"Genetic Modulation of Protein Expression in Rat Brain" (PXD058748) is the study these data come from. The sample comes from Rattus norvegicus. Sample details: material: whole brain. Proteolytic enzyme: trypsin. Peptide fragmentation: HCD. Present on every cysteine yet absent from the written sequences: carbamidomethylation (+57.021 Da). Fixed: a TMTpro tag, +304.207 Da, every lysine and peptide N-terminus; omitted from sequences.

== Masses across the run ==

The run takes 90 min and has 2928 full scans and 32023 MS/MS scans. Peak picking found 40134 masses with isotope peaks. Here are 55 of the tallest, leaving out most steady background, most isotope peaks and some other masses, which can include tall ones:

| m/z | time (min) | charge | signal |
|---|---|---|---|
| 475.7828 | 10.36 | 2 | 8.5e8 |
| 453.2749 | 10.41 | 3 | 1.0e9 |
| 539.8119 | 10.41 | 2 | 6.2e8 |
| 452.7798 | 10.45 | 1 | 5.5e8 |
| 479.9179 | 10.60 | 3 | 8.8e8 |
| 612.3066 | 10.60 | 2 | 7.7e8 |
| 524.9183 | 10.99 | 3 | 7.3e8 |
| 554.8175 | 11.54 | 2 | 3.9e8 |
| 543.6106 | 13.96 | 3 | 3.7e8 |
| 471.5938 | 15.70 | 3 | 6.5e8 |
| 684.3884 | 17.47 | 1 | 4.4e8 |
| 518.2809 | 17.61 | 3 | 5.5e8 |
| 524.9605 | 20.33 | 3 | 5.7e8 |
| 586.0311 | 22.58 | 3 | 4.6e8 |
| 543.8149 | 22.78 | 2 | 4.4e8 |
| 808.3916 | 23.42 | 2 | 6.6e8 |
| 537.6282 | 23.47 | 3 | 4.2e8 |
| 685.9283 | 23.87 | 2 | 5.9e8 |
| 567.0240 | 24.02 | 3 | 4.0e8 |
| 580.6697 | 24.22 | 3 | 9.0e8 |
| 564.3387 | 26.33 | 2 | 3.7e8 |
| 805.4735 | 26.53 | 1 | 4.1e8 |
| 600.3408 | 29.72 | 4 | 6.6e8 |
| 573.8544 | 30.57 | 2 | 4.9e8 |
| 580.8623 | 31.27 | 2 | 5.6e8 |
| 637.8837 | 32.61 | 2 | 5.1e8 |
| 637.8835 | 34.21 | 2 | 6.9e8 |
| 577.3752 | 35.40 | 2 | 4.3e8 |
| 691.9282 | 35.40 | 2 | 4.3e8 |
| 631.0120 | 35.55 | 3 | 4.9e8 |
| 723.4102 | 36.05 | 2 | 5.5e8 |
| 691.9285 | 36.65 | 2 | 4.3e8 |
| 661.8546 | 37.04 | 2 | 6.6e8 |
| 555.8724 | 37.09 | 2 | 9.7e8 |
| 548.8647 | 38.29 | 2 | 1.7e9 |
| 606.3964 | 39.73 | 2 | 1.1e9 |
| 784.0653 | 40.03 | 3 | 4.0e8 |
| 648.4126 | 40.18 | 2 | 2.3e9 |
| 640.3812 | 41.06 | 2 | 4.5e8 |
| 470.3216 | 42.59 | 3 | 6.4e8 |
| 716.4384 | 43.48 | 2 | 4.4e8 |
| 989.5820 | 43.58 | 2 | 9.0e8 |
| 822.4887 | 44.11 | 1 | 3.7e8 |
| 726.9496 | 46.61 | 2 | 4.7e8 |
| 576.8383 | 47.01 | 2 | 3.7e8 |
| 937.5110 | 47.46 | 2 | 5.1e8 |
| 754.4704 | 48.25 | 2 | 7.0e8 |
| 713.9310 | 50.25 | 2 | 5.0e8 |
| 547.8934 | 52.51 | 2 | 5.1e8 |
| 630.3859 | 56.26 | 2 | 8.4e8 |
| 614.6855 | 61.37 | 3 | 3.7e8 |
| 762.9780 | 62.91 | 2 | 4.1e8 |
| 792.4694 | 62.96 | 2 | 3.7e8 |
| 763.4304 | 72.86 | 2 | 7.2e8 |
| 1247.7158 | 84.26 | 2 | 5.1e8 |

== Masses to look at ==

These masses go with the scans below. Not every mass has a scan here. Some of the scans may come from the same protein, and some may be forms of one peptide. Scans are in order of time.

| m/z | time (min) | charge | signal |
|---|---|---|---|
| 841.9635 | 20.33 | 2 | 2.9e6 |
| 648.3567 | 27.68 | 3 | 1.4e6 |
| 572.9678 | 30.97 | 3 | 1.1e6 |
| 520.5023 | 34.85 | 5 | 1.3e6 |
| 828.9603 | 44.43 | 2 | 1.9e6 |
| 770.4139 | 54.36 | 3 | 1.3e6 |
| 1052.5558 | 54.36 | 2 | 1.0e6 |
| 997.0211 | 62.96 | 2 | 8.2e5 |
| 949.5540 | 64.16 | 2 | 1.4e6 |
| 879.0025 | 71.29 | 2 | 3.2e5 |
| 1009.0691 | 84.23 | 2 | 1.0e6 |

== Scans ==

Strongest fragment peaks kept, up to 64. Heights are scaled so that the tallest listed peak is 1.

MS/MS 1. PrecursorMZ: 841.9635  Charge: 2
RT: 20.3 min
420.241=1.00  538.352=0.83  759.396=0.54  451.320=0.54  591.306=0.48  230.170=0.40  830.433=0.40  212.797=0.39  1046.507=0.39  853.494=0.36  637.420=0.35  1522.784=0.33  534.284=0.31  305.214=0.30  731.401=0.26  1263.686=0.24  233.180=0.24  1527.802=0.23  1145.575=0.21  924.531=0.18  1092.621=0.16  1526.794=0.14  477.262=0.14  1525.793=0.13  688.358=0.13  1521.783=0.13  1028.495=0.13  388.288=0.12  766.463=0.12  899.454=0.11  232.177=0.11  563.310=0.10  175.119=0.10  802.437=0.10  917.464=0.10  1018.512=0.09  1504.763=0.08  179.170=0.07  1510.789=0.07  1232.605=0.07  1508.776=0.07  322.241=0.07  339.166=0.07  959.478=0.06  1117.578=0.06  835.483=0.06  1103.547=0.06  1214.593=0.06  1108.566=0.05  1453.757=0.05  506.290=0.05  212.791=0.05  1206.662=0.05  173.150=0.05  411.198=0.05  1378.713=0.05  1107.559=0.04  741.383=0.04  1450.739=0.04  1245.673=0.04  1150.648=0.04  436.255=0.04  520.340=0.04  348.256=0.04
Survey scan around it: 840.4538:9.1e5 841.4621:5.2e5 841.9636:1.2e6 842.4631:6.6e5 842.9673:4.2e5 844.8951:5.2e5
Putative IDs: {"DGGGPAASEVSK": 0.99}
Protein: La-related protein 7 (Larp7, Q5XI01)
Assignments:
* 451.320 = y1
* 538.352 = y2
* 637.420 = y3
* 766.463 = y4
* 853.494 = y5
* 924.531 = y6
* 1092.621 = y8
* 1206.662 = y10
* 1263.686 = y11
* 420.241 = b1
* 477.262 = b2
* 534.284 = b3
* 591.306 = b4
* 688.358 = b5
* 759.396 = b6
* 830.433 = b7
* 917.464 = b8
* 1046.507 = b9
* 1145.575 = b10
* 1232.605 = b11
* 520.340 = y2-18
* 835.483 = y5-18
* 1245.673 = y11-18
* 741.383 = b6-18
* 899.454 = b8-18
* 1028.495 = b9-18
* 1214.593 = b11-18
* 506.290 = a3
* 563.310 = a4
* 731.401 = a6
* 802.437 = a7
* 1018.512 = a9
* 1117.578 = a10
* 305.214 = tag ion

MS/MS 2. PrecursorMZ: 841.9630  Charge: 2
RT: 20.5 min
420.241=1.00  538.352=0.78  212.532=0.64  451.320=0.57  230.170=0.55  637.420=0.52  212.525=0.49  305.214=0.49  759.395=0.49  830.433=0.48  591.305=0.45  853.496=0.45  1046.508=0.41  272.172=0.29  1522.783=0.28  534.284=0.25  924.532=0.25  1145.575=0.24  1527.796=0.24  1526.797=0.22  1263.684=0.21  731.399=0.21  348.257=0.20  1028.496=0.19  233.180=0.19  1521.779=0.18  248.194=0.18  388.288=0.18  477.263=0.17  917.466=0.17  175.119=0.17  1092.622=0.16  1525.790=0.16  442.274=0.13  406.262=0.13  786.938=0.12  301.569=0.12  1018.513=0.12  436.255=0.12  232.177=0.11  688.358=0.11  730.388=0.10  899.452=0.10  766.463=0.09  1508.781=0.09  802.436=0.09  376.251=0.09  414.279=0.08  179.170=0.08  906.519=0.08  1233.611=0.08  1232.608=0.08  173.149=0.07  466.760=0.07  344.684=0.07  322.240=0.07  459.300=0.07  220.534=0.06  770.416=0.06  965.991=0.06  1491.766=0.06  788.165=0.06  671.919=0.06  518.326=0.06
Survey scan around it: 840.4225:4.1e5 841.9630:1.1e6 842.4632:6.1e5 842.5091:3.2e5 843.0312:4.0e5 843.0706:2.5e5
Same precursor as scan 1 and at about the same time. Shared peaks include scan 1's y1, y2, y3, y4, y5, y6, y8 and y11.
Putative IDs: {"DGGGPAASEVSK": 0.99}
Protein: La-related protein 7 (Larp7, Q5XI01)
Assignments:
* 451.320 = y1
* 538.352 = y2
* 637.420 = y3
* 766.463 = y4
* 853.496 = y5
* 924.532 = y6
* 1092.622 = y8
* 1263.684 = y11
* 420.241 = b1
* 477.263 = b2
* 534.284 = b3
* 591.305 = b4
* 688.358 = b5
* 759.395 = b6
* 830.433 = b7
* 917.466 = b8
* 1046.508 = b9
* 1145.575 = b10
* 1232.608 = b11
* 906.519 = y6-18
* 899.452 = b8-18
* 1028.496 = b9-18
* 731.399 = a6
* 802.436 = a7
* 1018.513 = a9
* 305.214 = tag ion
* 1233.611 = b11 isotope

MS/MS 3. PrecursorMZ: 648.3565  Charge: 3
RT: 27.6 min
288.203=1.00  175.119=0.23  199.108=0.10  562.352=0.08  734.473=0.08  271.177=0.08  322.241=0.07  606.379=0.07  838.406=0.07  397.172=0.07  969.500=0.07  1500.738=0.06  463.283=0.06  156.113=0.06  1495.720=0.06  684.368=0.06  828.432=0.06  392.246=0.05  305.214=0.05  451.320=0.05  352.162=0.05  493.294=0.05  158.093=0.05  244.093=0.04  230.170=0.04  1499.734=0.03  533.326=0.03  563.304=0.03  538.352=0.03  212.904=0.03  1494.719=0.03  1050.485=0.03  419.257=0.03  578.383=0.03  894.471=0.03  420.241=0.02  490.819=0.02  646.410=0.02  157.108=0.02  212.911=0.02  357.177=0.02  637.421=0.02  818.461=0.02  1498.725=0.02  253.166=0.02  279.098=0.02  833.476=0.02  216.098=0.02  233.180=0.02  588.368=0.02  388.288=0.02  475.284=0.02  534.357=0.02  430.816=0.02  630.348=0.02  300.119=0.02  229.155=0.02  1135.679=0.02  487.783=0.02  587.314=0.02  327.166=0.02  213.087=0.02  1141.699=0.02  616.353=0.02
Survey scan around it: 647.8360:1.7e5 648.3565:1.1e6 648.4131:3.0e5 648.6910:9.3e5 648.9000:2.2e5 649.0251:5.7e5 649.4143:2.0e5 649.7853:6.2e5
Putative IDs: {"STLPDRPSTPPSDLR": 0.99}
Protein: Immunoglobulin superfamily, DCC subclass, member 4 (Igdcc4, A0ABK0LS12)
Assignments:
* 175.119 = y1
* 288.203 = y2
* 587.314 = y5
* 684.368 = y6
* 969.500 = y9
* 563.304 = y10^2
* 392.246 = b1
* 493.294 = b2
* 606.379 = b3
* 818.461 = b5
* 487.783 = b6^2
* 630.348 = b9^2
* 828.432 = b13^2
* 157.108 = y1-18
* 158.093 = y1-17
* 271.177 = y2-17
* 475.284 = b2-18
* 588.368 = b3-18
* 578.383 = a3
* 199.108 = TP internal
* 213.087 = PD internal
* 300.119 = PSD internal
* 397.172 = PPSD internal
* 305.214 = tag ion

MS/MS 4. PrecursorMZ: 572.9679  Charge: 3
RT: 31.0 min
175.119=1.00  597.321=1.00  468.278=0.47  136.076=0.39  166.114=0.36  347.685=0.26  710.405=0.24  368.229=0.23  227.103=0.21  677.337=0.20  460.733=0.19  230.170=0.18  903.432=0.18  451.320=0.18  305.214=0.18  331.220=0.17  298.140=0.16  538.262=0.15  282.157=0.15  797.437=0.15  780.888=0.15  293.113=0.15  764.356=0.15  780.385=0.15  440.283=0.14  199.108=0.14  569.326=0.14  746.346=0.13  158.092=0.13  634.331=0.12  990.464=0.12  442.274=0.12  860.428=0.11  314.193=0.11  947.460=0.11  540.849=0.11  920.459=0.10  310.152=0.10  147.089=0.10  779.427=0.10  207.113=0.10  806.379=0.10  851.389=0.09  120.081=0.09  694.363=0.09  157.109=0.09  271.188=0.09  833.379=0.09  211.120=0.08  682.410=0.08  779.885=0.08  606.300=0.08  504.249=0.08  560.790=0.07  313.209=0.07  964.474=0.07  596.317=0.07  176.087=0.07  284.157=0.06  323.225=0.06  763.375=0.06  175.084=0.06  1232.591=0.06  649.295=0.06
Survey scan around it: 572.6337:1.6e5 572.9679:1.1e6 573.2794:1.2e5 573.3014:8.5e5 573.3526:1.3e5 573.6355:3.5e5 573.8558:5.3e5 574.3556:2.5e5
Putative IDs: {"YEISPEAYERR": 0.99}
Protein: Tubulin-folding cofactor B (Tbcb, Q1RP74)
Assignments:
* 175.119 = y1
* 331.220 = y2
* 166.114 = y2^2
* 694.363 = y5
* 347.685 = y5^2
* 920.459 = y7
* 460.733 = y7^2
* 504.249 = y8^2
* 560.790 = y9^2
* 468.278 = b1
* 597.321 = b2
* 710.405 = b3
* 797.437 = b4
* 157.109 = y1-18
* 158.092 = y1-17
* 313.209 = y2-18
* 314.193 = y2-17
* 606.300 = y4-17
* 677.337 = y5-17
* 806.379 = y6-17
* 903.432 = y7-17
* 990.464 = y8-17
* 1232.591 = y10-17
* 779.427 = b4-18
* 763.375 = b10-17^2
* 440.283 = a1
* 569.326 = a2
* 682.410 = a3
* 199.108 = PE-28 internal
* 227.103 = PE internal
* 293.113 = YE internal
* 298.140 = PEA internal
* 746.346 = PEAYER internal
* 136.076 = imm. Y
* 305.214 = tag ion

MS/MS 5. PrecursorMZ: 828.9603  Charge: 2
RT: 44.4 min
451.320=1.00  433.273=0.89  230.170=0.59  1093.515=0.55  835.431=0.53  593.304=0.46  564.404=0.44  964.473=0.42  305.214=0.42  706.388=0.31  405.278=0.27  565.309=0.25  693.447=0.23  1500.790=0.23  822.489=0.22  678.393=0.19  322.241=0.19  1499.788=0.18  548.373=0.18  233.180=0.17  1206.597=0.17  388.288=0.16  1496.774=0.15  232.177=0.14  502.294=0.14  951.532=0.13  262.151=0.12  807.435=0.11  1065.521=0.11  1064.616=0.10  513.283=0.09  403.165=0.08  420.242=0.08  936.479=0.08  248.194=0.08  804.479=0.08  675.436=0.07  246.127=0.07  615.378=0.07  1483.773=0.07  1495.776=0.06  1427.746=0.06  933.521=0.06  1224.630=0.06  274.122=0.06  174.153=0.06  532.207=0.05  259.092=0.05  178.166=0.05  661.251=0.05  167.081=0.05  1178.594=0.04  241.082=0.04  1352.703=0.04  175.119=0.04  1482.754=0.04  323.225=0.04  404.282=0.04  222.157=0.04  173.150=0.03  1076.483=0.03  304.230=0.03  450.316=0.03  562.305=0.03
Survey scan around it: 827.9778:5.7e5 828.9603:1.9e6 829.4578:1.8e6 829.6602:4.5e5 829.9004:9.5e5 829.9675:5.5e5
Putative IDs: {"QCLEEELK": 0.99}
Protein: Rho guanine nucleotide exchange factor 6 (Arhgef6, Q5XXR3)
Assignments:
* 451.320 = y1
* 564.404 = y2
* 693.447 = y3
* 822.489 = y4
* 951.532 = y5
* 1064.616 = y6
* 433.273 = b1
* 593.304 = b2
* 706.388 = b3
* 835.431 = b4
* 964.473 = b5
* 1093.515 = b6
* 1206.597 = b7
* 675.436 = y3-18
* 804.479 = y4-18
* 933.521 = y5-18
* 1076.483 = b6-17
* 405.278 = a1
* 565.309 = a2
* 678.393 = a3
* 807.435 = a4
* 936.479 = a5
* 1065.521 = a6
* 241.082 = EE-18 internal
* 246.127 = CL-28 internal
* 259.092 = EE internal
* 274.122 = CL internal
* 403.165 = CLE internal
* 532.207 = CLEE internal
* 305.214 = tag ion

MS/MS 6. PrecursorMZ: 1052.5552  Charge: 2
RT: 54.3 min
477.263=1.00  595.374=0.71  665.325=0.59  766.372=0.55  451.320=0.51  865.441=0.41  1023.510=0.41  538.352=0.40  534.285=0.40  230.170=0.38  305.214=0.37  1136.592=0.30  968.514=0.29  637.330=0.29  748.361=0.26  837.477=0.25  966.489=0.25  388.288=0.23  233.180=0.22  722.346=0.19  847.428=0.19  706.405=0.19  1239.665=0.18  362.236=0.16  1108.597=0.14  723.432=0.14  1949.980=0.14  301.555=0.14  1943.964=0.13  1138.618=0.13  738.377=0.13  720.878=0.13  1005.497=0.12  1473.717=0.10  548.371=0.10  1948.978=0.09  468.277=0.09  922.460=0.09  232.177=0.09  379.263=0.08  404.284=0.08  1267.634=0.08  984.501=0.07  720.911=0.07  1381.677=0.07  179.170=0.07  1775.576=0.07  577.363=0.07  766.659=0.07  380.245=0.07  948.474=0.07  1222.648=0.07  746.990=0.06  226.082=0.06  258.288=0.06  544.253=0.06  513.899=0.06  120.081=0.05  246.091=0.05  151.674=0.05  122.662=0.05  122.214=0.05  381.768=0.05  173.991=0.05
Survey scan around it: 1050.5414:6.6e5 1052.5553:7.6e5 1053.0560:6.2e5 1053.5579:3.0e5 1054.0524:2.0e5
Putative IDs: {"GDGMTVTGLMNQGSK": 0.99}
Protein: Family with sequence similarity 185, member A (Fam185a, A0A8I6A565)
Assignments:
* 451.320 = y1
* 538.352 = y2
* 595.374 = y3
* 723.432 = y4
* 837.477 = y5
* 968.514 = y6
* 1138.618 = y8
* 1239.665 = y9
* 362.236 = b1
* 477.263 = b2
* 534.285 = b3
* 665.325 = b4
* 766.372 = b5
* 865.441 = b6
* 966.489 = b7
* 1023.510 = b8
* 1136.592 = b9
* 1267.634 = b10
* 1381.677 = b11
* 577.363 = y3-18
* 706.405 = y4-17
* 1222.648 = y9-17
* 748.361 = b5-18
* 847.428 = b6-18
* 948.474 = b7-18
* 1005.497 = b8-18
* 637.330 = a4
* 738.377 = a5
* 1108.597 = a9
* 246.091 = MN internal
* 305.214 = tag ion

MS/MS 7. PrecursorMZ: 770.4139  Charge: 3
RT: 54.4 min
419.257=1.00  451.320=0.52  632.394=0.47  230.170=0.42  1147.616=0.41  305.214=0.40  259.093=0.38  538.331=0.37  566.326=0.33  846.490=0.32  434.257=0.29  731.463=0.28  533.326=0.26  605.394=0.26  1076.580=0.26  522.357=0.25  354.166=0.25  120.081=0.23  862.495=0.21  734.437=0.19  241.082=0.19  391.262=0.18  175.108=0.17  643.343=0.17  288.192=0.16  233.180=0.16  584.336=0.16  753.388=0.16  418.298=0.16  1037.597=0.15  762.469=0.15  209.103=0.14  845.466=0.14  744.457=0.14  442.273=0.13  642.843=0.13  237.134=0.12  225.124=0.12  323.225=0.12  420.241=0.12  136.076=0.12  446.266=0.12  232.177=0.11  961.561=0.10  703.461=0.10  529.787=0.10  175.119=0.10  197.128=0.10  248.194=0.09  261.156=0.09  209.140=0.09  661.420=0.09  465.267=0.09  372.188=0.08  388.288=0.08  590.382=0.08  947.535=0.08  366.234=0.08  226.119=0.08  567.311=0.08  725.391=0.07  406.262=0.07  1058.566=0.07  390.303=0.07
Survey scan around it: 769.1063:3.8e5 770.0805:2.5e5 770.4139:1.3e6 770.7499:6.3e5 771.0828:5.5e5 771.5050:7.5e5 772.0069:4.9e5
Putative IDs: {"EVVVDTEAHVQEM(ox)AK": 0.99}
Protein: Family with sequence similarity 185, member A (Fam185a, A0A8I6A565)
Assignments:
* 451.320 = y1
* 522.357 = y2
* 434.257 = b1
* 533.326 = b2
* 632.394 = b3
* 731.463 = b4
* 846.490 = b5
* 947.535 = b6
* 1076.580 = b7
* 1147.616 = b8
* 642.843 = b9^2
* 605.394 = y3-64
* 734.437 = y4-64
* 862.495 = y5-64
* 961.561 = y6-64
* 1058.566 = b7-18
* 406.262 = a1
* 305.214 = tag ion
* 643.343 = b9^2 isotope

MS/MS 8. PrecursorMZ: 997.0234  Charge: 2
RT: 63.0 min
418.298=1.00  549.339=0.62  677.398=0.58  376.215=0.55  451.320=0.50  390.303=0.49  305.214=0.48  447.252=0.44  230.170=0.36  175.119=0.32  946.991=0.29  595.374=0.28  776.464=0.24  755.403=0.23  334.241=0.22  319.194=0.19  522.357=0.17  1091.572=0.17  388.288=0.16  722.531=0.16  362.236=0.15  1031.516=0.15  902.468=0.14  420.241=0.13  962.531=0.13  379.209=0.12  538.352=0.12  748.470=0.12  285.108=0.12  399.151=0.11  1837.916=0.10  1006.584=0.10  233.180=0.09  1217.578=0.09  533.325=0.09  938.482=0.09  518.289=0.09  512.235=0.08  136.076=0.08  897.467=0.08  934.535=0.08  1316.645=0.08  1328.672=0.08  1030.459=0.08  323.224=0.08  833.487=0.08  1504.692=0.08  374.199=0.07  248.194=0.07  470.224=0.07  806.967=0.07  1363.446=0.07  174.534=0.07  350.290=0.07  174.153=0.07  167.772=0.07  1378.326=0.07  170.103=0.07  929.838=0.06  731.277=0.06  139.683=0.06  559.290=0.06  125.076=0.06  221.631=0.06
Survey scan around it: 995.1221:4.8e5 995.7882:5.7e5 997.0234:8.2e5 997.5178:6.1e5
Putative IDs: {"LMQVGEEFCGSK": 0.99}
Protein: Syndetin (Vps50, F1LSG8)
Assignments:
* 451.320 = y1
* 538.352 = y2
* 595.374 = y3
* 755.403 = y4
* 902.468 = y5
* 1031.516 = y6
* 1217.578 = y8
* 1316.645 = y9
* 418.298 = b1
* 549.339 = b2
* 677.398 = b3
* 776.464 = b4
* 833.487 = b5
* 962.531 = b6
* 1091.572 = b7
* 390.303 = a1
* 748.470 = a4
* 934.535 = a6
* 305.214 = tag ion

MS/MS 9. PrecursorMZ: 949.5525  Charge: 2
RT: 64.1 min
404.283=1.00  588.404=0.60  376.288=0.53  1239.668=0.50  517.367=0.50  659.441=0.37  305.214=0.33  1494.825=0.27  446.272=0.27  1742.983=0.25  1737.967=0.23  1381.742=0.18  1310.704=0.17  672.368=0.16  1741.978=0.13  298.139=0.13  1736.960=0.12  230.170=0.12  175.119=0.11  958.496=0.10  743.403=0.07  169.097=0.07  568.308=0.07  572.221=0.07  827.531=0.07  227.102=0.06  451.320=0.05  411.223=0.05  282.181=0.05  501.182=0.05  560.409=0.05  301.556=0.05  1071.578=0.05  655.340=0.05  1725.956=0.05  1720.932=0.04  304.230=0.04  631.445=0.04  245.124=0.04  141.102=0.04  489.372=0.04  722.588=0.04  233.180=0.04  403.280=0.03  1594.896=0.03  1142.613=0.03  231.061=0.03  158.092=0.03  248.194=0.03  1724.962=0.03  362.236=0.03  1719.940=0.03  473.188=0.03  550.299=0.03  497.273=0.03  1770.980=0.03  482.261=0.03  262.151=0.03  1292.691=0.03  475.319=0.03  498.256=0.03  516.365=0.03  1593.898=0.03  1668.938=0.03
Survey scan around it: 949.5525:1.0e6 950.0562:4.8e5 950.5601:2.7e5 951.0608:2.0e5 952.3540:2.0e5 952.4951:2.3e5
Putative IDs: {"VLAAPAISQAPEALSR": 0.99}
Protein: Immunoglobulin superfamily, DCC subclass, member 4 (Igdcc4, A0ABK0LS12)
Assignments:
* 175.119 = y1
* 262.151 = y2
* 446.272 = y4
* 672.368 = y6
* 743.403 = y7
* 958.496 = y9
* 1071.578 = y10
* 1142.613 = y11
* 1239.668 = y12
* 1310.704 = y13
* 1381.742 = y14
* 1494.825 = y15
* 404.283 = b1
* 517.367 = b2
* 588.404 = b3
* 659.441 = b4
* 827.531 = b6
* 158.092 = y1-17
* 245.124 = y2-17
* 655.340 = y6-17
* 1292.691 = y13-18
* 376.288 = a1
* 489.372 = a2
* 560.409 = a3
* 631.445 = a4
* 141.102 = AP-28 internal
* 169.097 = AP internal
* 227.102 = PE internal
* 282.181 = PAI internal
* 298.139 = APE internal
* 411.223 = PEAL internal
* 497.273 = PAISQ internal
* 498.256 = PEALS internal
* 568.308 = PAISQA internal
* 305.214 = tag ion

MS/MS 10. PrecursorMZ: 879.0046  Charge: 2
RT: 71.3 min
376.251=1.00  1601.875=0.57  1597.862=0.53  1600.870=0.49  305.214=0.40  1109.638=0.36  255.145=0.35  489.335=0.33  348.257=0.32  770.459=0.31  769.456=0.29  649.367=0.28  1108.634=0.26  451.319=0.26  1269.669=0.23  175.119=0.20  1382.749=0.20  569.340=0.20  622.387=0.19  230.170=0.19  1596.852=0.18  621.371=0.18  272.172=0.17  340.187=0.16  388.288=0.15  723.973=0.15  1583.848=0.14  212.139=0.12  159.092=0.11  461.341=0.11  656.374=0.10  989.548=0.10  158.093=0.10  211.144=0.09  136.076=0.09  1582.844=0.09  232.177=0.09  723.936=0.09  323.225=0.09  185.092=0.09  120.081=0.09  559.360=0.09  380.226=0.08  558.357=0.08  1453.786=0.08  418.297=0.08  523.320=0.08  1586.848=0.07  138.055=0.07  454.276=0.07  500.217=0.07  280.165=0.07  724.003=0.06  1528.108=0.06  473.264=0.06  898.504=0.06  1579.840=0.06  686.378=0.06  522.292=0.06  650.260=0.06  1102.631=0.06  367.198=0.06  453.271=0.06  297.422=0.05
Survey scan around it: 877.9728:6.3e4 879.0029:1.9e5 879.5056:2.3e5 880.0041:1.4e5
Putative IDs: {"ALCPLEISPSLPR": 0.95}
Protein: Immunoglobulin superfamily, DCC subclass, member 4 (Igdcc4, A0ABK0LS12)
Assignments:
* 175.119 = y1
* 272.172 = y2
* 569.340 = y5
* 656.374 = y6
* 769.456 = y7
* 898.504 = y8
* 1108.634 = y10
* 376.251 = b1
* 489.335 = b2
* 649.367 = b3
* 158.093 = y1-17
* 255.145 = y2-17
* 454.276 = y4-18
* 348.257 = a1
* 461.341 = a2
* 621.371 = a3
* 340.187 = PLE internal
* 453.271 = PLEI internal
* 500.217 = CPLE internal
* 305.214 = tag ion
* 1109.638 = y10 isotope

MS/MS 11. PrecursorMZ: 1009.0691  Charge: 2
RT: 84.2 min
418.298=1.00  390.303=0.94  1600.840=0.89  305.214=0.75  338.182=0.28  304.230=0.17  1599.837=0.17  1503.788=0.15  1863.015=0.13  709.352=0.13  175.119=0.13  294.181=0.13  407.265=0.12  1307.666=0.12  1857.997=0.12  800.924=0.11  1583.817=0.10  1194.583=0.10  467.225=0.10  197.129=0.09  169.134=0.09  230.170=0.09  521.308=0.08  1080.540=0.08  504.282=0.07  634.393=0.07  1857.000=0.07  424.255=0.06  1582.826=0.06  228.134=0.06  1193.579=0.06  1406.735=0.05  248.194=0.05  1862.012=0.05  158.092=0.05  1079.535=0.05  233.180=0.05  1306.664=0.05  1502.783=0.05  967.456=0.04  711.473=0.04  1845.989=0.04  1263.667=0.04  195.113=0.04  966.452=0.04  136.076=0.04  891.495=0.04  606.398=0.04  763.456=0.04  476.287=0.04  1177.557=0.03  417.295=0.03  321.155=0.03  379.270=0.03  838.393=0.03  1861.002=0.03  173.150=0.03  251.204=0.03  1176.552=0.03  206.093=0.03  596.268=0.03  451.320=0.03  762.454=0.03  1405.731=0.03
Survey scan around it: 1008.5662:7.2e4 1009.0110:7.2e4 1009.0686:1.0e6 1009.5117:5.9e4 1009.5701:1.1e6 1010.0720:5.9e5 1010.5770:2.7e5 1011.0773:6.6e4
Putative IDs: {"LPPVLNLQELEEYR": 0.99}
Protein: Syndetin (Vps50, F1LSG8)
Assignments:
* 175.119 = y1
* 338.182 = y2
* 467.225 = y3
* 596.268 = y4
* 709.352 = y5
* 838.393 = y6
* 966.452 = y7
* 1079.535 = y8
* 1193.579 = y9
* 1306.664 = y10
* 1405.731 = y11
* 1502.783 = y12
* 1599.837 = y13
* 418.298 = b1
* 711.473 = b4
* 158.092 = y1-17
* 321.155 = y2-17
* 1176.552 = y9-17
* 390.303 = a1
* 169.134 = PV-28 internal
* 195.113 = PP internal
* 197.129 = PV internal
* 228.134 = LN internal
* 294.181 = PPV internal
* 407.265 = PPVL internal
* 424.255 = PVLN internal
* 521.308 = PPVLN internal
* 634.393 = PPVLNL internal
* 136.076 = imm. Y
* 305.214 = tag ion
* 967.456 = y7 isotope
* 1177.557 = y9-17 isotope

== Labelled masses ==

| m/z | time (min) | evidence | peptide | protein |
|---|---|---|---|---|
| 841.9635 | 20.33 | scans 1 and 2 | DGGGPAASEVSK | Larp7 |
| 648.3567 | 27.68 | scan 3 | STLPDRPSTPPSDLR | Igdcc4 |
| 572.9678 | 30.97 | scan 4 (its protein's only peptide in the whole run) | YEISPEAYERR | Tbcb (rests on one peptide) |
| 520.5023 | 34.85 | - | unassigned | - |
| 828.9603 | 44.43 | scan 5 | QCLEEELK | Arhgef6 |
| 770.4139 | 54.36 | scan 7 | EVVVDTEAHVQEM(ox)AK | Fam185a |
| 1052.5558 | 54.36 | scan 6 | GDGMTVTGLMNQGSK | Fam185a |
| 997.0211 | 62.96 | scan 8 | LMQVGEEFCGSK | Vps50 |
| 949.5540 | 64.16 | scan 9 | VLAAPAISQAPEALSR | Igdcc4 |
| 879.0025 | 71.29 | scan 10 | ALCPLEISPSLPR | Igdcc4 |
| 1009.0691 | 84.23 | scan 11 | LPPVLNLQELEEYR | Vps50 |

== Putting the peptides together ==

- Scans 3, 9 and 10: 3 peptides of Immunoglobulin superfamily, DCC subclass, member 4 (Igdcc4, A0ABK0LS12). These scans cover residues 423-438, 933-947 and 1324-1336 of its 1345 residues.
- Scans 6 and 7: 2 peptides of Family with sequence similarity 185, member A (Fam185a, A0A8I6A565). These scans cover residues 317-331 and 335-349 of its 378 residues.
- Scans 8 and 11: 2 peptides of Syndetin (Vps50, F1LSG8). These scans cover residues 77-90 and 422-433 of its 964 residues.